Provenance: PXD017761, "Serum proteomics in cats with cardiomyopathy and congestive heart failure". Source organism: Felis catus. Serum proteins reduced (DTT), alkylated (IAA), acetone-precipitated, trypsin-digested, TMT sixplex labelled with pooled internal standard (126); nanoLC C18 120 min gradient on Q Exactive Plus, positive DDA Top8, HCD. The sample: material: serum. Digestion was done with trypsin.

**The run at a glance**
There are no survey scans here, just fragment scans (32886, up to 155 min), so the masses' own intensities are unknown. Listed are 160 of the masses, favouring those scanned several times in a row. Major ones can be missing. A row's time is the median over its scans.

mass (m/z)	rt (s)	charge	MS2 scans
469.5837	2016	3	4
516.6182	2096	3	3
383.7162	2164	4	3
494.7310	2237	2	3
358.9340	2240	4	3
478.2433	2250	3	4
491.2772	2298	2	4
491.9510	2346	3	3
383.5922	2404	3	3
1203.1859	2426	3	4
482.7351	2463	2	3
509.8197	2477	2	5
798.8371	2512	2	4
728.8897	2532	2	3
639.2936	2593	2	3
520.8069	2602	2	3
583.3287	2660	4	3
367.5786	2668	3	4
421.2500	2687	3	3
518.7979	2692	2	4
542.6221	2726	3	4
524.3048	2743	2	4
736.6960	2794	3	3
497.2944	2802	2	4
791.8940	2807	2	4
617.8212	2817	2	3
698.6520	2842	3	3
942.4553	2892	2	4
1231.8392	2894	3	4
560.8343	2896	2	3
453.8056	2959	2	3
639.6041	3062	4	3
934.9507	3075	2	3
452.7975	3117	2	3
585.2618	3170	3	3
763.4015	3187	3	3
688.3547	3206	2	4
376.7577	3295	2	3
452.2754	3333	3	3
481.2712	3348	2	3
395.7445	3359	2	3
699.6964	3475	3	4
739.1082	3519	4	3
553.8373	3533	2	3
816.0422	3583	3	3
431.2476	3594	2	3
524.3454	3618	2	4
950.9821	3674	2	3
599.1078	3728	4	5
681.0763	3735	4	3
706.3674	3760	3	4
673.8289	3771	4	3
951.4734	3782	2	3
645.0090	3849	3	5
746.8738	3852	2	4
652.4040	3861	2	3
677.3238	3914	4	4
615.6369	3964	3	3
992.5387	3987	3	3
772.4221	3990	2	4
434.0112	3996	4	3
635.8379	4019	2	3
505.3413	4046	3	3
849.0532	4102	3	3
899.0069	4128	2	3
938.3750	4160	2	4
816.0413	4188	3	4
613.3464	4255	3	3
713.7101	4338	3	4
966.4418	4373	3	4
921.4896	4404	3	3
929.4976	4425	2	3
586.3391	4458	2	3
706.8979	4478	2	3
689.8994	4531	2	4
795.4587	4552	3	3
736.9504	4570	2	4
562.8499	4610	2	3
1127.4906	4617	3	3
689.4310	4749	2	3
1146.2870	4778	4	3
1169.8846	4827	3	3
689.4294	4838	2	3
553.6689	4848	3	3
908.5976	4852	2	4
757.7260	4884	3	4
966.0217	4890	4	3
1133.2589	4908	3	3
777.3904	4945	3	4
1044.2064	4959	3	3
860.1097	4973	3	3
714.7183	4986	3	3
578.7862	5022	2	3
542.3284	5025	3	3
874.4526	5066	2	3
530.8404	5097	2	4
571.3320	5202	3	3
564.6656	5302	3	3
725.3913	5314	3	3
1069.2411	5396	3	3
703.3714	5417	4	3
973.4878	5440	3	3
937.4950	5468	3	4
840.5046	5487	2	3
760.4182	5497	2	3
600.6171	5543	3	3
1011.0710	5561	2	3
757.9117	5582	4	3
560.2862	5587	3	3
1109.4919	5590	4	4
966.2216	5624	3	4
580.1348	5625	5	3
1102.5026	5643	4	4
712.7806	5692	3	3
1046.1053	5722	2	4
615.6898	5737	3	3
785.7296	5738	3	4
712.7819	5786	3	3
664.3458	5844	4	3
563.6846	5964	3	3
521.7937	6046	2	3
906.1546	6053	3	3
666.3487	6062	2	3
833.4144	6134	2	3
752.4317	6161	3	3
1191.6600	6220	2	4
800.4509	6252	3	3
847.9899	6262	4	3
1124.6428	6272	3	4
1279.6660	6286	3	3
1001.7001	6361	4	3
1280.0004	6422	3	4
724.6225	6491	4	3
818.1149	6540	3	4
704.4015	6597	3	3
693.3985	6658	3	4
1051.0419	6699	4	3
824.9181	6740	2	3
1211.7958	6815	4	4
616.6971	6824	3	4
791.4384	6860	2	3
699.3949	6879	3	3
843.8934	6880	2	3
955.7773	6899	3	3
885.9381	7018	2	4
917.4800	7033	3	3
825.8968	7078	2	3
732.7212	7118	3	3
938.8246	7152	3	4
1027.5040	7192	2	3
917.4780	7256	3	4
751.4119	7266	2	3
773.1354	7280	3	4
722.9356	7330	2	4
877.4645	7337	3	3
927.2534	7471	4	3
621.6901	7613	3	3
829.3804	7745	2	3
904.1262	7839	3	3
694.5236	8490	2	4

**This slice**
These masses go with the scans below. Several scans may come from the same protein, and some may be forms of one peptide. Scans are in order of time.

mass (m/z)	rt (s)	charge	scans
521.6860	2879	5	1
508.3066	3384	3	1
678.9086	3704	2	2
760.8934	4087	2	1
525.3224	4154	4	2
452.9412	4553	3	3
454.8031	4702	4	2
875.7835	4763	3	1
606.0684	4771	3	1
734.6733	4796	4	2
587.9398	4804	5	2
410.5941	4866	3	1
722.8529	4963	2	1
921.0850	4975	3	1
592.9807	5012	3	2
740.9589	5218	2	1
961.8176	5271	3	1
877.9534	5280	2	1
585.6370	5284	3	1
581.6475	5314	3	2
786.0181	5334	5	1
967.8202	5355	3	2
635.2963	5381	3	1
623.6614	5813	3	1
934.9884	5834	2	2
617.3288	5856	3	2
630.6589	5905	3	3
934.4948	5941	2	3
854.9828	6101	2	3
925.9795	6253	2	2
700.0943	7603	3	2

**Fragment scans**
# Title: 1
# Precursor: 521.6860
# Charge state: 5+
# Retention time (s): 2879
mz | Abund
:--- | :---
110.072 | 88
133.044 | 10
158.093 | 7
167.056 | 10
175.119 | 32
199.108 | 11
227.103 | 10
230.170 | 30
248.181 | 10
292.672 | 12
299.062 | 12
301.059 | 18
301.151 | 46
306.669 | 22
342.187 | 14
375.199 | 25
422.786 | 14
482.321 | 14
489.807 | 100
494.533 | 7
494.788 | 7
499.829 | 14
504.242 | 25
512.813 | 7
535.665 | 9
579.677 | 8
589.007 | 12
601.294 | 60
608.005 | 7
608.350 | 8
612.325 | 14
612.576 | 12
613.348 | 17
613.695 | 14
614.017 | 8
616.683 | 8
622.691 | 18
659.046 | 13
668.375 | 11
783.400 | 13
Fragment matches: 110.072 [imm. H]; 133.044 [imm. C(cam)]; 158.093 [y1-NH3]; 175.119 [y1]; 199.108 [internal PE-CO]; 227.103 [internal PE]; 230.170 [cleaved tag]; 301.151 [y5++]; 375.199 [y3]; 422.786 [b4++]; 482.321 [b8+++]; 504.242 [y4]; 535.665 [b9+++]; 589.007 [b10+++]; 601.294 [y5]; 622.691 [b11+++]; 668.375 [b12+++]
Peptide matches:
1. (+229.16)-SLGK(+229.16)VGSK(+229.16)C(+57.02)C(+57.02)THPEAER at M+1 (99%)
Protein: Albumin (ALB, P49064)

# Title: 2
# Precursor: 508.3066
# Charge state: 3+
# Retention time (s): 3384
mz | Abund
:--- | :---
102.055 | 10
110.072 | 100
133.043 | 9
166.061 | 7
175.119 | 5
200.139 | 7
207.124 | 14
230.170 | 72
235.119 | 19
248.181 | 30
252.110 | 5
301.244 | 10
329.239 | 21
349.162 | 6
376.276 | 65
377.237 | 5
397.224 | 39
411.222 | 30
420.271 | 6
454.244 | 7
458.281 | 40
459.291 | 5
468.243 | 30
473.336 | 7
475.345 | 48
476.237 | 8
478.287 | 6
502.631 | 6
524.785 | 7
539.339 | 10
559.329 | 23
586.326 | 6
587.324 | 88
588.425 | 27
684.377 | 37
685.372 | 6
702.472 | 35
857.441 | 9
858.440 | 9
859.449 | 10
Fragment matches: 102.055 [imm. E]; 110.072 [imm. H]; 207.124 [internal PH-CO]; 230.170 [cleaved tag]; 235.119 [internal PH]; 252.110 [internal HN]; 301.244 [a1]; 329.239 [b1]; 349.162 [internal PHN]; 376.276 [y1]; 411.222 [b5++]; 420.271 [y5++]; 458.281 [b2]; 468.243 [b6++]; 475.345 [y2]; 502.631 [parent-NH3+++]; 524.785 [b7++]; 559.329 [a3]; 587.324 [b3]; 588.425 [y3]; 684.377 [b4]; 702.472 [y4]
Peptide matches:
1. (+229.16)-VEEPHNLVK(+229.16) (99%)
Protein: Albumin (ALB, P49064)

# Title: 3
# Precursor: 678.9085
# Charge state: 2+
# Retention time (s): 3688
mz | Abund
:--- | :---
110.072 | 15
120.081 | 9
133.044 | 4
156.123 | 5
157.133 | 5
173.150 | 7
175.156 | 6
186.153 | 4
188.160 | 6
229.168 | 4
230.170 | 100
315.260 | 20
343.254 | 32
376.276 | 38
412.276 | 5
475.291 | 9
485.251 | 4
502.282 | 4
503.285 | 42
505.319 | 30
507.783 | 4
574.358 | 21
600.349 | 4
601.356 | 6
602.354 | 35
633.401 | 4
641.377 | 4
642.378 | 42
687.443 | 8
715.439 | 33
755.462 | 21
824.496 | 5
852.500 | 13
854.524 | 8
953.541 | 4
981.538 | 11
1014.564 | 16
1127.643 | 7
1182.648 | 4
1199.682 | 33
Fragment matches: 110.072 [imm. H]; 133.044 [imm. C(cam)]; 230.170 [cleaved tag]; 315.260 [a1]; 343.254 [b1]; 376.276 [y1]; 475.291 [a2]; 503.285 [b2]; 505.319 [y2]; 507.783 [y6++]; 574.358 [a3]; 602.354 [b3]; 642.378 [y3]; 687.443 [a4]; 715.439 [b4]; 755.462 [y4]; 852.500 [b5]; 854.524 [y5]; 953.541 [a6]; 981.538 [b6]; 1014.564 [y6]
Peptide matches:
1. (+229.16)-LC(+57.02)VLHEK(+229.16) (99%)
Protein: Albumin (ALB, P49064)

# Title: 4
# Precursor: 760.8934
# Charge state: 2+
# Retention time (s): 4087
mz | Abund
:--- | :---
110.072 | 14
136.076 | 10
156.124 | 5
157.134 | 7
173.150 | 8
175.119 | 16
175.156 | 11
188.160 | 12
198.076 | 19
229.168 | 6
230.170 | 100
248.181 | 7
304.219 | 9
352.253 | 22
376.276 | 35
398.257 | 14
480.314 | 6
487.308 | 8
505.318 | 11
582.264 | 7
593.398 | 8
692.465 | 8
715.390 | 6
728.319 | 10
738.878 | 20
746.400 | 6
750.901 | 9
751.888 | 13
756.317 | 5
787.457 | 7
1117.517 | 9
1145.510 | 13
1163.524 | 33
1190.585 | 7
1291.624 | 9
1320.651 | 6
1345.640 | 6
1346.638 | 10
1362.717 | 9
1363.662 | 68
Fragment matches: 230.170 [cleaved tag]; 376.276 [y1]; 487.308 [y2-H2O]; 505.318 [y2]; 728.319 [a4]; 751.888 [parent-H2O++]; 756.317 [b4]; 1117.517 [a7]; 1145.510 [b7]
Peptide matches:
1. (+229.16)-TNC(+57.02)ELFEK(+229.16) + a sodium ion in place of a proton (+21.982 Da) (site open) (90%)
Protein: Albumin (ALB, P49064)

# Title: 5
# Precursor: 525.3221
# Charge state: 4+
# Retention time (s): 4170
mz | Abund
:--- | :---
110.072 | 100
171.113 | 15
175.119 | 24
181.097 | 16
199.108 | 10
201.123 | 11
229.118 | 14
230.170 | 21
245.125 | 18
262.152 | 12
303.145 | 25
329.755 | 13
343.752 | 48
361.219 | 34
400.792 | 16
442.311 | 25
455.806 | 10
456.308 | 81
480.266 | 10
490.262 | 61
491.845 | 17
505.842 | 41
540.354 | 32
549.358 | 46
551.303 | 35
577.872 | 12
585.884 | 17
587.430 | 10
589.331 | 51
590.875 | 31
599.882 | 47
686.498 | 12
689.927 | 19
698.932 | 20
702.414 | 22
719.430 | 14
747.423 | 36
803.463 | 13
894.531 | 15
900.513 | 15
Fragment matches: 171.113 [internal TP-CO]; 175.119 [y1]; 181.097 [internal TP-H2O]; 199.108 [internal TP]; 201.123 [internal VE-CO]; 229.118 [internal VE]; 230.170 [cleaved tag]; 245.125 [y2-NH3]; 262.152 [y2]; 343.752 [b2++]; 361.219 [y3]; 456.308 [b4++]; 490.262 [y4]; 505.842 [b5++]; 540.354 [b6-H2O++]; 549.358 [b6++]; 587.430 [b1]; 589.331 [y5]; 590.875 [b7-H2O++]; 599.882 [b7++]; 686.498 [b2]; 689.927 [b9-H2O++]; 698.932 [b9++]; 702.414 [y6]; 747.423 [y14-H2O++]; 803.463 [y7]; 900.513 [y8]
Peptide matches:
1. (+229.16)-K(+229.16)VPQVSTPTLVEVSR (99%)
Protein: Albumin (ALB, P49064)

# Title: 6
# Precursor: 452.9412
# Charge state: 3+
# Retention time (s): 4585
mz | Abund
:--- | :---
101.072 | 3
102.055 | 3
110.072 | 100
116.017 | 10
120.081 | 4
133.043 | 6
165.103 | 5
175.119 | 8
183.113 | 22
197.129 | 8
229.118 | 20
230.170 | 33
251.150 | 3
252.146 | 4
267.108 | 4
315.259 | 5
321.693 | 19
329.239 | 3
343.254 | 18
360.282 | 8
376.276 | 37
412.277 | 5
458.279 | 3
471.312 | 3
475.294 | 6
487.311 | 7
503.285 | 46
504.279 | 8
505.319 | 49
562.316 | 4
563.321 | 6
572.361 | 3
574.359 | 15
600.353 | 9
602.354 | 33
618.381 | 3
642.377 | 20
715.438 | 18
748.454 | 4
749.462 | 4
The same neutral mass as scan 3, in a different charge state, but 15 min later. Recurring here: scan 3's b1, b2, b3, b4, y1, y2 and y3.
Fragment matches: 102.055 [imm. E]; 110.072 [imm. H]; 133.043 [imm. C(cam)]; 230.170 [cleaved tag]; 251.150 [internal LH]; 267.108 [internal HE]; 315.259 [a1]; 321.693 [y3++]; 343.254 [b1]; 376.276 [y1]; 475.294 [a2]; 487.311 [y2-H2O]; 503.285 [b2]; 505.319 [y2]; 574.359 [a3]; 602.354 [b3]; 642.377 [y3]; 715.438 [b4]
Peptide matches:
1. (+229.16)-LC(+57.02)VLHEK(+229.16) (99%)
Protein: Albumin (ALB, P49064)

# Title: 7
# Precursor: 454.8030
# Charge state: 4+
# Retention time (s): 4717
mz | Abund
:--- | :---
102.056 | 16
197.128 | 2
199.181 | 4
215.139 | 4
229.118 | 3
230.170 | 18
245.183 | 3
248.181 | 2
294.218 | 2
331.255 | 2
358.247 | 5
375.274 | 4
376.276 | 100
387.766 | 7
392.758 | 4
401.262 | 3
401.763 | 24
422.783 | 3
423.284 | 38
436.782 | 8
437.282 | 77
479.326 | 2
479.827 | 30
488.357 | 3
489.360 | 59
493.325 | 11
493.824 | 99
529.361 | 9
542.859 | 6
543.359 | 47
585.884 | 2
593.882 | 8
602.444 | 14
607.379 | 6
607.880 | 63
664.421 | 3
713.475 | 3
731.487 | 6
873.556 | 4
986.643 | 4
Fragment matches: 102.056 [imm. E]; 229.118 [internal VE]; 230.170 [cleaved tag]; 245.183 [y2++]; 294.218 [b1++]; 358.247 [b2++]; 376.276 [y1]; 392.758 [b3-H2O++]; 401.763 [b3++]; 437.282 [b4++]; 489.360 [y2]; 493.824 [b5++]; 543.359 [b6++]; 602.444 [y3]; 607.880 [b7++]; 664.421 [b8++]; 713.475 [y4-H2O]; 731.487 [y4]; 873.556 [b4]; 986.643 [b5]
Peptide matches:
1. (+229.16)-K(+229.16)QSALVELLK(+229.16) (99%)
Protein: Albumin (ALB, P49064)

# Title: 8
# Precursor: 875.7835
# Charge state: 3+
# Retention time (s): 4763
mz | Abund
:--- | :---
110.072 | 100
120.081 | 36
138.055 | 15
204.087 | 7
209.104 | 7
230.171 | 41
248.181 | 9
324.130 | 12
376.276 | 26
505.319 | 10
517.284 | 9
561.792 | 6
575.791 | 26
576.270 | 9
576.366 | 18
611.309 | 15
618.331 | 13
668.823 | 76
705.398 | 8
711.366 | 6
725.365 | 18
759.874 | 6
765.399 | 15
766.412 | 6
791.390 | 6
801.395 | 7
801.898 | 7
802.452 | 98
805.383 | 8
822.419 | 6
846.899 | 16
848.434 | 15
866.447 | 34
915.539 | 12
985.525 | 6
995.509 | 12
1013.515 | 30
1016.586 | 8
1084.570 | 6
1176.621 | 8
Fragment matches: 110.072 [imm. H]; 120.081 [imm. F]; 209.104 [internal HA]; 230.171 [cleaved tag]; 324.130 [internal HAD]; 376.276 [y1]; 505.319 [y2]; 517.284 [b3]; 575.791 [b8++]; 611.309 [b9++]; 618.331 [b4]; 668.823 [b10++]; 705.398 [y4]; 725.365 [b11++]; 765.399 [b5]; 802.452 [y5]; 805.383 [b12++]; 846.899 [b13-H2O++]; 848.434 [b6-H2O]; 866.447 [b6]; 915.539 [y6]; 985.525 [a7]; 995.509 [b7-H2O]; 1013.515 [b7]; 1016.586 [y7]; 1176.621 [y8]
Peptide matches:
1. (+229.16)-SAETFTFHADLC(+57.02)TLPEAEK(+229.16) (99%)
Protein: Albumin (ALB, P49064)

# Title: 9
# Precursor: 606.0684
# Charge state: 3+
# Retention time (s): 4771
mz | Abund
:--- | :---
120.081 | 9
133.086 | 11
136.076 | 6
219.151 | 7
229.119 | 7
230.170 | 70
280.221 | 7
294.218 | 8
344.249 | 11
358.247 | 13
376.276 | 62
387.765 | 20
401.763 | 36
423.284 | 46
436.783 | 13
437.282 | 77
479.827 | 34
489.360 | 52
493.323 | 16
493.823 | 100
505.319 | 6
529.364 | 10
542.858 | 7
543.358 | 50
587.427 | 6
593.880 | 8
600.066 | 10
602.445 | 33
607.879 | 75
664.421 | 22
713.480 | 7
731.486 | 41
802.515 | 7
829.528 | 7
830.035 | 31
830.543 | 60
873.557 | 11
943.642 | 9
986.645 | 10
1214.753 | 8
The same neutral mass as scan 7, at another charge. Shared peaks include scan 7's b5++, b6++, b7++, b8++, y1, y2, y3 and y4.
Fragment matches: 229.119 [internal VE]; 230.170 [cleaved tag]; 294.218 [b1++]; 358.247 [b2++]; 376.276 [y1]; 401.763 [b3++]; 437.282 [b4++]; 489.360 [y2]; 493.823 [b5++]; 543.358 [b6++]; 587.427 [b1]; 600.066 [parent-H2O+++]; 602.445 [y3]; 607.879 [b7++]; 664.421 [b8++]; 713.480 [y4-H2O]; 731.486 [y4]; 802.515 [b3]; 873.557 [b4]; 943.642 [y6]; 986.645 [b5]; 1214.753 [b7]
Peptide matches:
1. (+229.16)-K(+229.16)QSALVELLK(+229.16) (99%)
Protein: Albumin (ALB, P49064)

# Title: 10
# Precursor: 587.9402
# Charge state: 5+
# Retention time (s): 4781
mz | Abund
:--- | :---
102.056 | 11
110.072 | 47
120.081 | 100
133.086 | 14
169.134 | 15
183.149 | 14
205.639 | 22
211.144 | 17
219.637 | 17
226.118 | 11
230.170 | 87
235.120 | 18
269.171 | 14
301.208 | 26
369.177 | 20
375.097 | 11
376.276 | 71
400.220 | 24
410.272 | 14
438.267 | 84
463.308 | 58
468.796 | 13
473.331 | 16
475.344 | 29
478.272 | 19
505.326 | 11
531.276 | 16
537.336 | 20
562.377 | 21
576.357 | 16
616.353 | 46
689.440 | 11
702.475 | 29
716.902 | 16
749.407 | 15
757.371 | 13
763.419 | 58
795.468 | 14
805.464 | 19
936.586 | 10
Against scan 2, this peptide measures about 1412.77 Da heavier. Shared peaks include that scan's y1, y2 and y4.
Fragment matches: 102.056 [imm. E]; 110.072 [imm. H]; 120.081 [imm. F]; 183.149 [internal PL-CO]; 211.144 [internal PL]; 219.637 [b2++]; 230.170 [cleaved tag]; 235.120 [internal PH]; 269.171 [b3++]; 301.208 [b1]; 376.276 [y1]; 400.220 [b5++]; 410.272 [a2]; 438.267 [b2]; 468.796 [y6++]; 475.344 [y2]; 478.272 [b8+++]; 537.336 [b3]; 702.475 [y4]; 716.902 [b8++]; 749.407 [internal DEFK(+229.16)]; 936.586 [y6]
Peptide matches:
1. (+229.16)-AHVFDEFK(+229.16)PLVEEPHNLVK(+229.16) (99%)
Protein: Albumin (ALB, P49064)

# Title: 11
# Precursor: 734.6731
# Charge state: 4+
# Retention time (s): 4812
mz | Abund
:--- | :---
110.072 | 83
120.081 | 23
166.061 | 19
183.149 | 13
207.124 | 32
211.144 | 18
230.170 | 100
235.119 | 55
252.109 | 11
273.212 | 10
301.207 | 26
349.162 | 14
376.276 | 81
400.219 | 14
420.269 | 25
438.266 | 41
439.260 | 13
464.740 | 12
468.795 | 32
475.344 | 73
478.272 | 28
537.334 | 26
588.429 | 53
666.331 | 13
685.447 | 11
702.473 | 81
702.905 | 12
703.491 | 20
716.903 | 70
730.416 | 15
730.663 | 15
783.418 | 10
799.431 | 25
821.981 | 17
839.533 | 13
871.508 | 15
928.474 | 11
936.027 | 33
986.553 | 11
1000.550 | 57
Same neutral mass as scan 10, in a different charge state. Recurring here: scan 10's b3, b5++, b8++, b8+++, y1, y2, y4 and y6++.
Fragment matches: 110.072 [imm. H]; 120.081 [imm. F]; 183.149 [internal PL-CO]; 207.124 [internal PH-CO]; 211.144 [internal PL]; 230.170 [cleaved tag]; 235.119 [internal PH]; 252.109 [internal HN]; 273.212 [a1]; 301.207 [b1]; 349.162 [internal PHN]; 376.276 [y1]; 400.219 [b5++]; 420.269 [y5++]; 438.266 [b2]; 464.740 [b6++]; 468.795 [y6++]; 475.344 [y2]; 478.272 [b8+++]; 537.334 [b3]; 588.429 [y3]; 685.447 [y4-NH3]; 702.473 [y4]; 716.903 [b8++]; 730.416 [parent-NH3++++]; 730.663 [parent-NH3++++ 13C]; 783.418 [b16+++]; 799.431 [b5]; 839.533 [y5]; 871.508 [b11++]; 928.474 [b6]; 936.027 [b12++]; 1000.550 [b13++]
Peptide matches:
1. (+229.16)-AHVFDEFK(+229.16)PLVEEPHNLVK(+229.16) (99%)
Protein: Albumin (ALB, P49064)

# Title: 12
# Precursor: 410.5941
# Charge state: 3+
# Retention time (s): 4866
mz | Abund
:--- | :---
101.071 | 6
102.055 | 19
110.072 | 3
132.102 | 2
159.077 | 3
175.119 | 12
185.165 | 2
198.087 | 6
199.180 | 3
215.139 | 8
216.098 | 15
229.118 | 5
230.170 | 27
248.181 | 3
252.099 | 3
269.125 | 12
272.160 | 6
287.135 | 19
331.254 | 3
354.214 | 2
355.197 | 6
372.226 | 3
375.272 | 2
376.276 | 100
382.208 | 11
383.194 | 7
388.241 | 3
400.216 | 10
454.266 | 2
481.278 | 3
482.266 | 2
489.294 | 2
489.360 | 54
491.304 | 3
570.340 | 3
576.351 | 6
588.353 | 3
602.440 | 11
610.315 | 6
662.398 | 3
Compared with scan 7, this peptide measures about 586.42 Da lighter. The peaks in common include that scan's y1, y2 and y3. Shifted by that mass: that scan's b4 to 287.135 (b3 here), b5 to 400.216 (b4 here).
Fragment matches: 101.071 [a1]; 102.055 [imm. E]; 159.077 [internal SA]; 198.087 [b2-H2O]; 216.098 [b2]; 229.118 [internal VE]; 230.170 [cleaved tag]; 269.125 [b3-H2O]; 272.160 [internal SAL]; 287.135 [b3]; 372.226 [a4]; 376.276 [y1]; 382.208 [b4-H2O]; 383.194 [b4-NH3]; 400.216 [b4]; 481.278 [b5-H2O]; 482.266 [b5-NH3]; 489.360 [y2]; 602.440 [y3]; 610.315 [b6-H2O]
Peptide matches:
1. QSALVELLK(+229.16) (99%)
Protein: Albumin (ALB, P49064)

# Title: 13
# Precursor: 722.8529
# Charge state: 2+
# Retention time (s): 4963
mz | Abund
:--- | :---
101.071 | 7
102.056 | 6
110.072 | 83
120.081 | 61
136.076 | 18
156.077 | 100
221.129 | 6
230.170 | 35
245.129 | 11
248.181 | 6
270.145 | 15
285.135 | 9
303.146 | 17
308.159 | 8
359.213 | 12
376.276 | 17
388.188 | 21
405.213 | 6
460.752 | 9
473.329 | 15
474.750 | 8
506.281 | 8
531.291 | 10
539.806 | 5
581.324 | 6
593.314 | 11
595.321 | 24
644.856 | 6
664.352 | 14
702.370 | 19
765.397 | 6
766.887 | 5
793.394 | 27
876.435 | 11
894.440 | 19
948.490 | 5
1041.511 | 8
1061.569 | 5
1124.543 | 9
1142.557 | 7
Fragment matches: 102.056 [imm. E]; 110.072 [imm. H]; 120.081 [imm. F]; 156.077 [y1]; 230.170 [cleaved tag]; 285.135 [y2-H2O]; 303.146 [y2]; 359.213 [b1]; 506.281 [b2]; 593.314 [b3]; 664.352 [b4]; 765.397 [a5]; 793.394 [b5]; 876.435 [b6-H2O]; 894.440 [b6]; 1041.511 [b7]; 1124.543 [b8-H2O]; 1142.557 [b8]
Peptide matches:
1. (+229.16)-EFSAETFTFH (99%)
Protein: Albumin (ALB, P49064)

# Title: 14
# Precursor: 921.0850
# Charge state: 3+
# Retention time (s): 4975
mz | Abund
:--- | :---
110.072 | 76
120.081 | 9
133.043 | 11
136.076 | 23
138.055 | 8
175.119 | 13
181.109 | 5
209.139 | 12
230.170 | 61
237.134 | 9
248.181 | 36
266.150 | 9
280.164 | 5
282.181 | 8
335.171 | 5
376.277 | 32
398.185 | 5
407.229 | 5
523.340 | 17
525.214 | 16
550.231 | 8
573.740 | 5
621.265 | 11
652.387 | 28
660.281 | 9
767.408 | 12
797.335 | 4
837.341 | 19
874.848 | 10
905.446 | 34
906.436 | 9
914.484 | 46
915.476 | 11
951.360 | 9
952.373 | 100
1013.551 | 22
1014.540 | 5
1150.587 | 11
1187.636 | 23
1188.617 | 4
Fragment matches: 110.072 [imm. H]; 120.081 [imm. F]; 133.043 [imm. C(cam)]; 136.076 [imm. Y]; 209.139 [internal HV-CO]; 230.170 [cleaved tag]; 237.134 [internal HV]; 266.150 [internal PPA]; 376.277 [y1]; 523.340 [y2]; 550.231 [b2]; 621.265 [b3]; 652.387 [y3]; 660.281 [internal PPAC(+57.02)YA]; 767.408 [y4]; 837.341 [b5]; 874.848 [b13++]; 905.446 [y13++]; 914.484 [y5]; 952.373 [b6]; 1013.551 [y6]; 1150.587 [y7]
Peptide matches:
1. (+229.16)-C(+57.02)C(+57.02)ATDDPPAC(+57.02)YAHVFDEFK(+229.16) (99%)
Protein: Albumin (ALB, P49064)

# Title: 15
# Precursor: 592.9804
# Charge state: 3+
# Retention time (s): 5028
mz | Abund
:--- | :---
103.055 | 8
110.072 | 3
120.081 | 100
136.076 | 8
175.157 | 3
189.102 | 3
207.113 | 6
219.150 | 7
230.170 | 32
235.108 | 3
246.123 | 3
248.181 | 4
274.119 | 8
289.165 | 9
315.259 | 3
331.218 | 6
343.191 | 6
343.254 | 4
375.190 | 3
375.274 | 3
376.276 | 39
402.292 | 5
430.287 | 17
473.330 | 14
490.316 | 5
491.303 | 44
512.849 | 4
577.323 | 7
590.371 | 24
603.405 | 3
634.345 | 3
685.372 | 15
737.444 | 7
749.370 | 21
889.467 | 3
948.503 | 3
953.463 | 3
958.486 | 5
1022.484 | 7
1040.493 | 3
Fragment matches: 120.081 [imm. F]; 207.113 [internal SF-CO]; 230.170 [cleaved tag]; 235.108 [internal SF]; 331.218 [b1]; 376.276 [y1]; 402.292 [a2]; 430.287 [b2]; 491.303 [y2]; 577.323 [b3]; 590.371 [y3]; 634.345 [b4]; 685.372 [b5-CH4SO]; 737.444 [y4]; 749.370 [b5]; 889.467 [b7-CH4SO]; 953.463 [b7]; 1022.484 [b8-H2O]; 1040.493 [b8]
Peptide matches:
1. (+229.16)-TVM(+15.99)GDFGSFVDK(+229.16) (99%)
Protein: Albumin (ALB, P49064)

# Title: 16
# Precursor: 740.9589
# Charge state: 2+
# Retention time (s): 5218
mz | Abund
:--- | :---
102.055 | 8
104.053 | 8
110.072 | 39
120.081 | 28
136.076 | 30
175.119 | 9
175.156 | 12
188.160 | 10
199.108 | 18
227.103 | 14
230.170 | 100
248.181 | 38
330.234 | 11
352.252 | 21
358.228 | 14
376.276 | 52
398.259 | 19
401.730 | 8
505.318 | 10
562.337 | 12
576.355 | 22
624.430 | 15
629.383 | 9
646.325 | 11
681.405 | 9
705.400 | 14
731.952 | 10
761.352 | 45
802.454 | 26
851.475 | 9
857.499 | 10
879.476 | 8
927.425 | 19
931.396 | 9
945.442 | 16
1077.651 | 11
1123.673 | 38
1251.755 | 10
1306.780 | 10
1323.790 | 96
Fragment matches: 230.170 [cleaved tag]; 330.234 [a1]; 358.228 [b1]; 376.276 [y1]; 629.383 [b4]; 731.952 [parent-H2O++]; 851.475 [a6]; 879.476 [b6]
Peptide matches:
1. (+229.16)-QSALVELLK(+229.16) with a sodium ion in place of a proton (+21.982 Da) (unlocalised) (50%)
Protein: Albumin (ALB, P49064), if the peptide is right

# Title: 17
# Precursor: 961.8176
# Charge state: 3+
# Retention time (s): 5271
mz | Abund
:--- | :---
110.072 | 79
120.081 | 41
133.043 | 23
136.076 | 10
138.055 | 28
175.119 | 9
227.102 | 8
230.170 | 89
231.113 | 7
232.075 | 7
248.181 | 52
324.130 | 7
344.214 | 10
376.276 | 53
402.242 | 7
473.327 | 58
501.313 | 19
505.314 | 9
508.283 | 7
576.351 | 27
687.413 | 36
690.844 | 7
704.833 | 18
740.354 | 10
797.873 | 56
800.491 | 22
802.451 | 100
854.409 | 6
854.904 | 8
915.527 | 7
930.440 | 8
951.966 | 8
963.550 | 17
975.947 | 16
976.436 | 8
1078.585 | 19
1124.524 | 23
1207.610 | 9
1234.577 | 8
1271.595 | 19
Fragment matches: 110.072 [imm. H]; 120.081 [imm. F]; 133.043 [imm. C(cam)]; 227.102 [internal PE]; 230.170 [cleaved tag]; 324.130 [internal HAD]; 376.276 [y1]; 505.314 [y2]; 576.351 [y3]; 704.833 [b10++]; 740.354 [b11++]; 797.873 [b12++]; 802.451 [y5]; 854.409 [b13++]; 854.904 [b13++ 13C]; 915.527 [y6]; 975.947 [b15-H2O++]; 1124.524 [b8]; 1271.595 [b9]
Peptide matches:
1. (+229.16)-EFS(-18.01)AETFTFHADLC(+57.02)TLPEAEK(+229.16) (30%)
2. (+229.16)-EFSAET(-18.01)FTFHADLC(+57.02)TLPEAEK(+229.16) (20%)
3. (+229.16)-EFSAETFT(-18.01)FHADLC(+57.02)TLPEAEK(+229.16) (20%)
4. (+229.16)-E(-18.01)FSAETFTFHADLC(+57.02)TLPEAEK(+229.16) (10%)
Protein: Albumin (ALB, P49064), if the peptide is right

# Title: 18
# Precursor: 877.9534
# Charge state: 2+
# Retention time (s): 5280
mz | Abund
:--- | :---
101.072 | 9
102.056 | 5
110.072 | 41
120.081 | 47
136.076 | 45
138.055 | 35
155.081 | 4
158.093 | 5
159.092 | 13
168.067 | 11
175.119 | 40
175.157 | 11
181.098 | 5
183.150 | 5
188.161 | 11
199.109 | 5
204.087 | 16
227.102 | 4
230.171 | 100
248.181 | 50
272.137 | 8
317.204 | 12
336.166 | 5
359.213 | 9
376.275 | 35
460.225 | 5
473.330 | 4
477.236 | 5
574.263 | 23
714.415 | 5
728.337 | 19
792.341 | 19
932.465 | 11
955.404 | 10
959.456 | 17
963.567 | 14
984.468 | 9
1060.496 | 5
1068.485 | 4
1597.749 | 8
Fragment matches: 102.056 [imm. E]; 136.076 [imm. Y]; 158.093 [y1-NH3]; 175.119 [y1]; 230.171 [cleaved tag]; 272.137 [y2-NH3]; 317.204 [b1]; 477.236 [b2]; 792.341 [b5]; 955.404 [b6]; 963.567 [y8]; 1068.485 [b7]
Peptide matches:
1. (+229.16)-SC(+57.02)AEDYLSVVLNR (99%)
Protein: Albumin (ALB, P49064)

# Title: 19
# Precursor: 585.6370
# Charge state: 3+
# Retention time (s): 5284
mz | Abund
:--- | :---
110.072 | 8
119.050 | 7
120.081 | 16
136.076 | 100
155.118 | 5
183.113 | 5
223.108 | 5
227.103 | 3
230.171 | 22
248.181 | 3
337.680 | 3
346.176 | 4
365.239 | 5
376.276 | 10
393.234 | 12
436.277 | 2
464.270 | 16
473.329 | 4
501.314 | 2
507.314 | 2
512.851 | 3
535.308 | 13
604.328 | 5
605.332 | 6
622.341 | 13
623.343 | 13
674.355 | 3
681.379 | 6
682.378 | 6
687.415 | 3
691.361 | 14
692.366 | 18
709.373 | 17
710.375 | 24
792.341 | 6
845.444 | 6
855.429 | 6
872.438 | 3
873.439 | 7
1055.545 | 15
Fragment matches: 136.076 [imm. Y]; 230.171 [cleaved tag]; 501.314 [y4]; 604.328 [y10++]; 687.415 [y6]; 792.341 [b5]
Peptide matches:
1. (+229.16)-SC(+57.02)AEDYLSVVLNR (50%)
Protein: Albumin (ALB, P49064), if the peptide is right

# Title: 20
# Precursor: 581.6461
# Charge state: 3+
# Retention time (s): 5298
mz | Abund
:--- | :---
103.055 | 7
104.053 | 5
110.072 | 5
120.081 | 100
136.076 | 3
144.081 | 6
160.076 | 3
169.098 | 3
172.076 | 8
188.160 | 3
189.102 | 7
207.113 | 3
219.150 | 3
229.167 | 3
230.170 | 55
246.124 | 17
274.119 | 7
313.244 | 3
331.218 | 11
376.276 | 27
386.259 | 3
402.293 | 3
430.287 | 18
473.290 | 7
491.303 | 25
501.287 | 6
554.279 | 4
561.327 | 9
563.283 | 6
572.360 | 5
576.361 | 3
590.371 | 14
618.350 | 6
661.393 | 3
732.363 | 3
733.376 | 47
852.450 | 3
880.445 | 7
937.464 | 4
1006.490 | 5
Relative to scan 15, the neutral mass is about 34.00 Da lighter. Shared peaks include scan 15's b1, b2, y1, y2 and y3. Shifted by that mass: scan 15's b8 to 1006.490.
Fragment matches: 104.053 [imm. M]; 120.081 [imm. F]; 230.170 [cleaved tag]; 274.119 [internal FGS(-18.01)]; 331.218 [b1]; 376.276 [y1]; 402.293 [a2]; 430.287 [b2]; 473.290 [y2-H2O]; 491.303 [y2]; 561.327 [b3]; 572.360 [y3-H2O]; 590.371 [y3]; 618.350 [b4]; 733.376 [b5]; 852.450 [a6]; 880.445 [b6]; 937.464 [b7]; 1006.490 [b8]
Peptide matches:
1. (+229.16)-TVMGDFGS(-18.01)FVDK(+229.16) (90%)
Protein: Albumin (ALB, P49064)

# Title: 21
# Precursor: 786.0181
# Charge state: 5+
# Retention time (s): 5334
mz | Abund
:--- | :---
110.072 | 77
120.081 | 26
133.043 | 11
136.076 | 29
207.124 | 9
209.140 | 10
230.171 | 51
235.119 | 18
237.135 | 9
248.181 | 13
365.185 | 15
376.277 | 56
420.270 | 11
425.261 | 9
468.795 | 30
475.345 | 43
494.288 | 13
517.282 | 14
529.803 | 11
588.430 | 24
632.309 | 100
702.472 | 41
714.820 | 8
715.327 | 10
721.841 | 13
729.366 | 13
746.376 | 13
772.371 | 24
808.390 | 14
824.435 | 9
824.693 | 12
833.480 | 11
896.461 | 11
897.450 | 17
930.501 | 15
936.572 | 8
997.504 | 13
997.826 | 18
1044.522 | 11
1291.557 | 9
Against scan 10, this peptide measures about 990.39 Da heavier. The peaks in common include scan 10's y1, y2, y4, y6 and y6++. Moved by the same mass, divided by the ion's charge: scan 10's b2++ to 714.820 (b11++ here), b8+++ to 808.390 (b17+++ here).
Fragment matches: 110.072 [imm. H]; 120.081 [imm. F]; 133.043 [imm. C(cam)]; 136.076 [imm. Y]; 207.124 [internal PH-CO]; 209.140 [internal HV-CO]; 230.171 [cleaved tag]; 235.119 [internal PH]; 237.135 [internal HV]; 376.277 [y1]; 420.270 [y5++]; 468.795 [y6++]; 475.345 [y2]; 517.282 [b3]; 588.430 [y3]; 632.309 [b4]; 702.472 [y4]; 714.820 [b11++]; 715.327 [b11++ 13C]; 729.366 [b5]; 808.390 [b17+++]; 833.480 [y17+++]; 897.450 [b7]; 936.572 [y6]; 997.504 [b22+++]
Peptide matches:
1. (+229.16)-ATDDPPAC(+57.02)YAHVFDEFK(+229.16)PLVEEPHNLVK(+229.16) (90%)
Protein: Albumin (ALB, P49064)

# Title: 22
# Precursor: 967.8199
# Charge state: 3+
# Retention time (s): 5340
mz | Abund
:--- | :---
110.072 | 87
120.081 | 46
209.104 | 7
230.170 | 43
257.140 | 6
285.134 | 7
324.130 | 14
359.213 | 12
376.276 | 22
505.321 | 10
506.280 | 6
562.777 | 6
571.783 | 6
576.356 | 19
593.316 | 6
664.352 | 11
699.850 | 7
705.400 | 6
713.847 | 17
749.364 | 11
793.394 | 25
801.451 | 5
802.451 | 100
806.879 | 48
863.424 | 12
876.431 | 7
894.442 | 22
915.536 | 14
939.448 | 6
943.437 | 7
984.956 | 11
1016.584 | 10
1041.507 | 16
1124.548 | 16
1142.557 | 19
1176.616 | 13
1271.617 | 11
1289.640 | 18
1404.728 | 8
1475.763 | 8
Against scan 8, the neutral mass is about 276.11 Da heavier. Shared peaks include that scan's y1, y2, y4, y5, y6, y7 and y8. Moved by the same mass, divided by the ion's charge: that scan's b3 to 793.394 (b5 here), b4 to 894.442 (b6 here), b5 to 1041.507 (b7 here), b6 to 1142.557 (b8 here), b8++ to 713.847 (b10++ here).
Fragment matches: 110.072 [imm. H]; 120.081 [imm. F]; 209.104 [internal HA]; 230.170 [cleaved tag]; 257.140 [internal FH-CO]; 285.134 [internal FH]; 324.130 [internal HAD]; 359.213 [b1]; 376.276 [y1]; 505.321 [y2]; 506.280 [b2]; 576.356 [y3]; 593.316 [b3]; 664.352 [b4]; 705.400 [y4]; 713.847 [b10++]; 749.364 [b11++]; 793.394 [b5]; 802.451 [y5]; 806.879 [b12++]; 863.424 [b13++]; 876.431 [b6-H2O]; 894.442 [b6]; 915.536 [y6]; 943.437 [b14++]; 984.956 [b15-H2O++]; 1016.584 [y7]; 1041.507 [b7]; 1124.548 [b8-H2O]; 1142.557 [b8]; 1176.616 [y8]; 1271.617 [b9-H2O]; 1404.728 [y10]; 1475.763 [y11]
Peptide matches:
1. (+229.16)-EFSAETFTFHADLC(+57.02)TLPEAEK(+229.16) (99%)
Protein: Albumin (ALB, P49064)

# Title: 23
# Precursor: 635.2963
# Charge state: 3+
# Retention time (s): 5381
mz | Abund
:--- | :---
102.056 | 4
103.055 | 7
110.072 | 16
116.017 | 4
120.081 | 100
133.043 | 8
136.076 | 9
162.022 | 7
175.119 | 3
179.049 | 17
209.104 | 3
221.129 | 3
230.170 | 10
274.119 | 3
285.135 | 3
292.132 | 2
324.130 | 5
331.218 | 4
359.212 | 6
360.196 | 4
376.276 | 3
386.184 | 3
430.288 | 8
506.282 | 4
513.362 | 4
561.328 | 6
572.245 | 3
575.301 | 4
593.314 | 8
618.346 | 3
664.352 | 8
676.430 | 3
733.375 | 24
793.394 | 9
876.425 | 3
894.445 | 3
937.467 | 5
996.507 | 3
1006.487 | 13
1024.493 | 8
Relative to scan 13, this peptide measures about 459.18 Da heavier. The peaks in common include scan 13's b1, b2, b3, b4, b5 and b6.
Fragment matches: 102.056 [imm. E]; 110.072 [imm. H]; 120.081 [imm. F]; 133.043 [imm. C(cam)]; 179.049 [y1]; 209.104 [internal HA]; 230.170 [cleaved tag]; 285.135 [internal FH]; 292.132 [y2]; 324.130 [internal HAD]; 331.218 [a1]; 359.212 [b1]; 386.184 [internal TFH]; 506.282 [b2]; 575.301 [b3-H2O]; 593.314 [b3]; 664.352 [b4]; 793.394 [b5]; 876.425 [b6-H2O]; 894.445 [b6]
Peptide matches:
1. (+229.16)-EFSAETFTFHADLC(+57.02) (99%)
Protein: Albumin (ALB, P49064)

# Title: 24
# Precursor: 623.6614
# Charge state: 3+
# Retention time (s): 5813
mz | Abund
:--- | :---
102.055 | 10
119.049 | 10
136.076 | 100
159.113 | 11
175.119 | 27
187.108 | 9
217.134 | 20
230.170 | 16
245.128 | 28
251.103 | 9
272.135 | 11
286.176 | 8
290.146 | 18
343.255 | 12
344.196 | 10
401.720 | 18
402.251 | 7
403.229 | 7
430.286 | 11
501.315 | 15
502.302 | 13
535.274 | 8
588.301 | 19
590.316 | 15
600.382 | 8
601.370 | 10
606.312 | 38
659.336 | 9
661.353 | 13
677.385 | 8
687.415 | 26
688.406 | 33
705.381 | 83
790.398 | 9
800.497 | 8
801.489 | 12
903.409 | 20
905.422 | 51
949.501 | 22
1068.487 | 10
Fragment matches: 102.055 [imm. E]; 136.076 [imm. Y]; 159.113 [internal SV-CO]; 175.119 [y1]; 187.108 [internal SV]; 230.170 [cleaved tag]; 272.135 [y2-H2O]; 286.176 [internal SVV]; 290.146 [y2]; 343.255 [b1]; 403.229 [y3]; 430.286 [b2]; 502.302 [y4]; 590.316 [b3]; 601.370 [y5]; 661.353 [b4]; 688.406 [y6]; 790.398 [b5]; 801.489 [y7]; 905.422 [b6]; 1068.487 [b7]
Peptide matches:
1. (+229.16)-LSC(+57.02)AEDYLSVVLN(+0.98)R (60%)
2. (+229.16)-LSC(+57.02)AEDYLSVVLNR at M+1 (35%)
Protein: Albumin (ALB, P49064)

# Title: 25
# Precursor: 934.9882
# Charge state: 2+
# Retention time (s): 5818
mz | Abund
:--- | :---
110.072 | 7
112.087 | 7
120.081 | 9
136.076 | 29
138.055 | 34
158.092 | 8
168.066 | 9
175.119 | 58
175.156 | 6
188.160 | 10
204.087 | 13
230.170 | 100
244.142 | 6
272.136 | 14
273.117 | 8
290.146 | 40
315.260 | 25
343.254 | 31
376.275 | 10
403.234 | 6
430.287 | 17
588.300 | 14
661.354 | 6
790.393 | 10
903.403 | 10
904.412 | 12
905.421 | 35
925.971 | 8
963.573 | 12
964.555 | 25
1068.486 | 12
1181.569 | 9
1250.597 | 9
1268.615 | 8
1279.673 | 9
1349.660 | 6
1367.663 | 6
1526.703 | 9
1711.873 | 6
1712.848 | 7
Fragment matches: 112.087 [imm. R-NH3]; 136.076 [imm. Y]; 158.092 [y1-NH3]; 175.119 [y1]; 230.170 [cleaved tag]; 272.136 [y2-H2O]; 273.117 [y2-NH3]; 290.146 [y2]; 315.260 [a1]; 343.254 [b1]; 403.234 [y3]; 430.287 [b2]; 661.354 [b4]; 790.393 [b5]; 905.421 [b6]; 925.971 [parent-H2O++]; 964.555 [y8]; 1068.486 [b7]; 1181.569 [b8]; 1250.597 [b9-H2O]; 1268.615 [b9]; 1279.673 [y11]; 1349.660 [b10-H2O]; 1367.663 [b10]; 1526.703 [y13]
Peptide matches:
1. (+229.16)-LSC(+57.02)AEDYLSVVLN(+0.98)R (99%)
Protein: Albumin (ALB, P49064)

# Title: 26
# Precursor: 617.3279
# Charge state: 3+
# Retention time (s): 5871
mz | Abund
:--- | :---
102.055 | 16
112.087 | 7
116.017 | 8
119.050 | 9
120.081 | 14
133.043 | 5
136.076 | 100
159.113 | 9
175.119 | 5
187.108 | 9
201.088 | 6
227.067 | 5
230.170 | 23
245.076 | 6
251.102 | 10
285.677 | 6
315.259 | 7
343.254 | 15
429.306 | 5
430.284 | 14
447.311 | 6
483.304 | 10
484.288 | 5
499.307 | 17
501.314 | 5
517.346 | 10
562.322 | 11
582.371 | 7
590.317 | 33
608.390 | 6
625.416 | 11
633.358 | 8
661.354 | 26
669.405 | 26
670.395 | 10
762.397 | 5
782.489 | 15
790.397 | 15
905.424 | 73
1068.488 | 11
Against scan 25, this peptide measures about 19.00 Da lighter. The peaks in common include that scan's b1, b2, b4, b5, b6, b7 and y1.
Fragment matches: 102.055 [imm. E]; 112.087 [imm. R-NH3]; 133.043 [imm. C(cam)]; 136.076 [imm. Y]; 175.119 [y1]; 201.088 [internal AE]; 227.067 [internal ED-H2O]; 230.170 [cleaved tag]; 245.076 [internal ED]; 315.259 [a1]; 343.254 [b1]; 430.284 [b2]; 483.304 [y4-H2O]; 484.288 [y4-NH3]; 501.314 [y4]; 562.322 [a3]; 590.317 [b3]; 633.358 [a4]; 661.354 [b4]; 669.405 [y6]; 762.397 [a5]; 782.489 [y7]; 790.397 [b5]; 905.424 [b6]; 1068.488 [b7]
Peptide matches:
1. (+229.16)-LSC(+57.02)AEDYLS(-18.01)VVLNR (60%)
Protein: Albumin (ALB, P49064), if the peptide is right

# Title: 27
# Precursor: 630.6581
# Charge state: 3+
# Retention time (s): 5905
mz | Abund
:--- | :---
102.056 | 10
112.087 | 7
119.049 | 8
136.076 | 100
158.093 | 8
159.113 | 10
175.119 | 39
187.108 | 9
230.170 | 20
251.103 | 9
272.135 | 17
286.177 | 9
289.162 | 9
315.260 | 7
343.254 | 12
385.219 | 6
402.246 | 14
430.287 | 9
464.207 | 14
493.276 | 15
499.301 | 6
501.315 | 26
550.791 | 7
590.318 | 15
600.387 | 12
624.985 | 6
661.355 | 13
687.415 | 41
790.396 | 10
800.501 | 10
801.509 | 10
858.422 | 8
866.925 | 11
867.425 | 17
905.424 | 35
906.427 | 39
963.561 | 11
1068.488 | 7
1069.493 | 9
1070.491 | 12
Compared with scan 25, this peptide measures about 20.99 Da heavier. Recurring here: scan 25's b1, b2, b4, b5 and y1.
Fragment matches: 102.056 [imm. E]; 112.087 [imm. R-NH3]; 136.076 [imm. Y]; 158.093 [y1-NH3]; 159.113 [internal SV-CO]; 175.119 [y1]; 187.108 [internal SV]; 230.170 [cleaved tag]; 272.135 [y2-NH3]; 286.177 [internal SVV]; 289.162 [y2]; 315.260 [a1]; 343.254 [b1]; 385.219 [y3-NH3]; 402.246 [y3]; 430.287 [b2]; 501.315 [y4]; 550.791 [y9++]; 590.318 [b3]; 600.387 [y5]; 624.985 [parent-NH3+++]; 661.355 [b4]; 687.415 [y6]; 790.396 [b5]; 800.501 [y7]; 963.561 [y8]
Peptide matches:
1. (+229.16)-LSC(+57.02)AEDYLSVVLNR plus a sodium ion in place of a proton (+21.982 Da), site not determined (90%)
Protein: Albumin (ALB, P49064)

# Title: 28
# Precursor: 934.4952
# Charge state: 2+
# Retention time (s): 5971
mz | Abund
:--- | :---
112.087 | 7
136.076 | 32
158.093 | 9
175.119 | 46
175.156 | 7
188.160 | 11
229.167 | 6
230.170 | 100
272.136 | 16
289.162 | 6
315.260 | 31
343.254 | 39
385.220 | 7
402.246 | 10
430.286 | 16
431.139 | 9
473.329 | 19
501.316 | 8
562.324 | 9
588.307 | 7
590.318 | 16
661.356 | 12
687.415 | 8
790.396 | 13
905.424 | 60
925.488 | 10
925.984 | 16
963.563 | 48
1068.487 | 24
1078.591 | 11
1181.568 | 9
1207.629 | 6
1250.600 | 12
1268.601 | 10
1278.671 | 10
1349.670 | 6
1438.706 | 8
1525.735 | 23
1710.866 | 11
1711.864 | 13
Compared with scan 25, the neutral mass is about 0.99 Da lighter. The peaks in common include scan 25's b2, b4, b5, b6, b7, b8, b9 and y1. Shifted by that mass: that scan's y2 to 289.162, y3 to 402.246, y8 to 963.563, y11 to 1278.671, y13 to 1525.735.
Fragment matches: 112.087 [imm. R-NH3]; 136.076 [imm. Y]; 158.093 [y1-NH3]; 175.119 [y1]; 230.170 [cleaved tag]; 272.136 [y2-NH3]; 289.162 [y2]; 315.260 [a1]; 343.254 [b1]; 385.220 [y3-NH3]; 402.246 [y3]; 430.286 [b2]; 501.316 [y4]; 562.324 [a3]; 590.318 [b3]; 661.356 [b4]; 687.415 [y6]; 790.396 [b5]; 905.424 [b6]; 925.488 [parent-H2O++]; 925.984 [parent-NH3++]; 963.563 [y8]; 1068.487 [b7]; 1078.591 [y9]; 1181.568 [b8]; 1207.629 [y10]; 1250.600 [b9-H2O]; 1268.601 [b9]; 1278.671 [y11]; 1349.670 [b10-H2O]; 1438.706 [y12]; 1525.735 [y13]
Peptide matches:
1. (+229.16)-LSC(+57.02)AEDYLSVVLNR (99%)
Protein: Albumin (ALB, P49064)

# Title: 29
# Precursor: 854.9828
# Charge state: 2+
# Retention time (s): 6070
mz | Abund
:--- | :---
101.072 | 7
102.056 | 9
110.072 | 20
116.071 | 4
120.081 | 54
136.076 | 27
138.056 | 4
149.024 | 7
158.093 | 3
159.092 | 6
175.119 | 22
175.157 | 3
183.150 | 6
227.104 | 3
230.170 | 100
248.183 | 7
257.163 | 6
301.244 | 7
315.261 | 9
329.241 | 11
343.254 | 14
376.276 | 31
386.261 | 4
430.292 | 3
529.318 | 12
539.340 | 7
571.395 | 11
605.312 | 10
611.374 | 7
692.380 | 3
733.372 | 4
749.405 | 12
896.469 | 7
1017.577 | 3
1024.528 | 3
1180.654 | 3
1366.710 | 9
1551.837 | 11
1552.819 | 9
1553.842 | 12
Fragment matches: 101.072 [imm. Q]; 102.056 [imm. E]; 120.081 [imm. F]; 136.076 [imm. Y]; 158.093 [y1-NH3]; 175.119 [y1]; 230.170 [cleaved tag]; 257.163 [y2-NH3]; 315.261 [a1]; 343.254 [b1]; 529.318 [b3]; 571.395 [y5]; 692.380 [b4]; 749.405 [b5]; 896.469 [b6]; 1017.577 [y9]; 1024.528 [b7]; 1180.654 [y10]; 1366.710 [y12]
Peptide matches:
1. (+229.16)-LGEYGFQNALLVR (50%)
2. (+229.16)-LGEYGFQNALIVR (50%)
Protein: Albumin (ALB, P49064)

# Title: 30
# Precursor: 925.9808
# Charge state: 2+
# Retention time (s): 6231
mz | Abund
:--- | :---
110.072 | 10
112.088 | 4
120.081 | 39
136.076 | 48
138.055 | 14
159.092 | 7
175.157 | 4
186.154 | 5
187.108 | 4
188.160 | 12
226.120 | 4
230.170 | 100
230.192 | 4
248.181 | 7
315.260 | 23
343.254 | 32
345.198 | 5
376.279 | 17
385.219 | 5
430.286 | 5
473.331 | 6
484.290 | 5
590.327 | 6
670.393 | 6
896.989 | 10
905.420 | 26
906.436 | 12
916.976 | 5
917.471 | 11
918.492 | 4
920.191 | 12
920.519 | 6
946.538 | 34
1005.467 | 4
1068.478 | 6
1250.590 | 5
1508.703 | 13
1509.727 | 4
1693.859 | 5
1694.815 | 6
Compared with scan 28, the neutral mass is about 17.03 Da lighter. Recurring here: that scan's b1, b2, b3, b6 and b7. Shifted by that mass: that scan's y3 to 385.219, y4 to 484.290, y6 to 670.393, y8 to 946.538, y13 to 1508.703.
Fragment matches: 112.088 [imm. R-NH3]; 136.076 [imm. Y]; 187.108 [internal SV]; 230.170 [cleaved tag]; 315.260 [a1]; 343.254 [b1]; 385.219 [y3]; 430.286 [b2]; 484.290 [y4]; 590.327 [b3]; 670.393 [y6]; 905.420 [b6]; 916.976 [parent-H2O++]; 917.471 [parent-NH3++]; 946.538 [y8]; 1068.478 [b7]; 1250.590 [b9-H2O]; 1508.703 [y13]
Peptide matches:
1. (+229.16)-LSC(+57.02)AEDYLSVVLN(-17.03)R (70%)
Protein: Albumin (ALB, P49064), if the peptide is right

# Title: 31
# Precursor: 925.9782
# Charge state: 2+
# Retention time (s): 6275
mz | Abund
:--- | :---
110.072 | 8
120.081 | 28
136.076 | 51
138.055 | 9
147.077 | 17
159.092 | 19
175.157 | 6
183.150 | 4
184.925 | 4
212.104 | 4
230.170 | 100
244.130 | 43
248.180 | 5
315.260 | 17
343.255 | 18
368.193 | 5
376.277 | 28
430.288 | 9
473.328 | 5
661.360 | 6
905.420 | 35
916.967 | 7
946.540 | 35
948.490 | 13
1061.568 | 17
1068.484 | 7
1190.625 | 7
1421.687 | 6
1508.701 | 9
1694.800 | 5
Fragment matches: 136.076 [imm. Y]; 230.170 [cleaved tag]; 315.260 [a1]; 343.255 [b1]; 368.193 [y3-NH3]; 430.288 [b2]; 661.360 [b4]; 905.420 [b6]; 916.967 [parent-H2O++]; 946.540 [y8]; 1061.568 [y9]; 1068.484 [b7]; 1190.625 [y10]; 1421.687 [y12]; 1508.701 [y13]
Peptide matches:
1. (+229.16)-LSC(+57.02)AEDYLSVVLN(-17.03)R (35%)
Protein: Albumin (ALB, P49064), if the peptide is right

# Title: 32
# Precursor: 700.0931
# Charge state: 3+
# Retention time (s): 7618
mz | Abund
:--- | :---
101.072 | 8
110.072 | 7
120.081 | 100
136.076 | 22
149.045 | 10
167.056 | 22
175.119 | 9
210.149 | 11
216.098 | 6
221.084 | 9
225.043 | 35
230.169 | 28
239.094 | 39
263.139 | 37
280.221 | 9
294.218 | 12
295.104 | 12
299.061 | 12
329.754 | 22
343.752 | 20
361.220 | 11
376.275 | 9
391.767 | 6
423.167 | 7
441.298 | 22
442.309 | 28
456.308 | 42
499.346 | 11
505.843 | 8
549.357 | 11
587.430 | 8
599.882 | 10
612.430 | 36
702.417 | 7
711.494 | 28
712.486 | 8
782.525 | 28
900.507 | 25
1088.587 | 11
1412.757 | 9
Same neutral mass as scan 5, at another charge, but 57 min later. Recurring here: scan 5's b4++, b5++, b6++, b7++, y1, y3, y6 and y8.
Fragment matches: 101.072 [imm. Q]; 175.119 [y1]; 230.169 [cleaved tag]; 294.218 [b1++]; 343.752 [b2++]; 361.220 [y3]; 456.308 [b4++]; 505.843 [b5++]; 549.357 [b6++]; 587.430 [b1]; 599.882 [b7++]; 702.417 [y6]; 900.507 [y8]; 1088.587 [y10]; 1412.757 [y13]
Peptide matches:
1. (+229.16)-K(+229.16)VPQVSTPTLVEVSR (99%)
Protein: Albumin (ALB, P49064)

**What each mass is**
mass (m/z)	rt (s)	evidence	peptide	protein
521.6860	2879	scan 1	(+229.16)-SLGK(+229.16)VGSK(+229.16)C(+57.02)C(+57.02)THPEAER at M+1	ALB
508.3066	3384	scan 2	(+229.16)-VEEPHNLVK(+229.16)	ALB
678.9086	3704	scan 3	(+229.16)-LC(+57.02)VLHEK(+229.16)	ALB
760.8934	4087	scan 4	(+229.16)-TNC(+57.02)ELFEK(+229.16), carrying a sodium ion in place of a proton (+21.982 Da) at an undetermined site	ALB
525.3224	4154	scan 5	(+229.16)-K(+229.16)VPQVSTPTLVEVSR	ALB
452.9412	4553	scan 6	(+229.16)-LC(+57.02)VLHEK(+229.16)	ALB
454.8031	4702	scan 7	(+229.16)-K(+229.16)QSALVELLK(+229.16)	ALB
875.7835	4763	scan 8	(+229.16)-SAETFTFHADLC(+57.02)TLPEAEK(+229.16)	ALB
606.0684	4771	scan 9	(+229.16)-K(+229.16)QSALVELLK(+229.16)	ALB
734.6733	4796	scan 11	(+229.16)-AHVFDEFK(+229.16)PLVEEPHNLVK(+229.16)	ALB
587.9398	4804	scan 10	(+229.16)-AHVFDEFK(+229.16)PLVEEPHNLVK(+229.16)	ALB
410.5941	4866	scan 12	QSALVELLK(+229.16)	ALB
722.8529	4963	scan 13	(+229.16)-EFSAETFTFH	ALB
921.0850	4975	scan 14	(+229.16)-C(+57.02)C(+57.02)ATDDPPAC(+57.02)YAHVFDEFK(+229.16)	ALB
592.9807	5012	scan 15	(+229.16)-TVM(+15.99)GDFGSFVDK(+229.16)	ALB
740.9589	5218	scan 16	(+229.16)-QSALVELLK(+229.16) plus a sodium ion in place of a proton (+21.982 Da), site not determined (uncertain)	ALB, if the peptide is right
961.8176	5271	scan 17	(+229.16)-EFS(-18.01)AETFTFHADLC(+57.02)TLPEAEK(+229.16) (only a guess)	ALB, if the peptide is right
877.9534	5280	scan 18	(+229.16)-SC(+57.02)AEDYLSVVLNR	ALB
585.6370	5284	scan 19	(+229.16)-SC(+57.02)AEDYLSVVLNR (uncertain)	ALB, if the peptide is right
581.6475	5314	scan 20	(+229.16)-TVMGDFGS(-18.01)FVDK(+229.16)	ALB
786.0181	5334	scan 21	(+229.16)-ATDDPPAC(+57.02)YAHVFDEFK(+229.16)PLVEEPHNLVK(+229.16)	ALB
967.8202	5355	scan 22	(+229.16)-EFSAETFTFHADLC(+57.02)TLPEAEK(+229.16)	ALB
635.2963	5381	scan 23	(+229.16)-EFSAETFTFHADLC(+57.02)	ALB
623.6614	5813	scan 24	(+229.16)-LSC(+57.02)AEDYLSVVLN(+0.98)R (uncertain)	ALB
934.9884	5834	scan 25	(+229.16)-LSC(+57.02)AEDYLSVVLN(+0.98)R	ALB
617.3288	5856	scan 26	(+229.16)-LSC(+57.02)AEDYLS(-18.01)VVLNR (uncertain)	ALB, if the peptide is right
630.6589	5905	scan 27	(+229.16)-LSC(+57.02)AEDYLSVVLNR with a sodium ion in place of a proton (+21.982 Da) (unlocalised)	ALB
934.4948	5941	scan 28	(+229.16)-LSC(+57.02)AEDYLSVVLNR	ALB
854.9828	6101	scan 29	(+229.16)-LGEYGFQNALLVR (I or L uncertain)	ALB
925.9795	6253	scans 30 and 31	(+229.16)-LSC(+57.02)AEDYLSVVLN(-17.03)R (uncertain)	ALB, if the peptide is right
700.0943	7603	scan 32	(+229.16)-K(+229.16)VPQVSTPTLVEVSR	ALB

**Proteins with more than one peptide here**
- Scans 1, 2, 3, 4, 5, 6, 7, 8, 9, 10, 11, 12, 13, 14, 15, 18, 20, 21, 22, 23, 24, 25, 27, 28, 29 and 32: 18 peptides of Albumin (ALB, P49064). These scans cover residues 384-434, 438-490, 525-545, 549-558 and 570-581 of its 608 residues. Scans 16, 17, 19, 26, 30 and 31 may belong here too.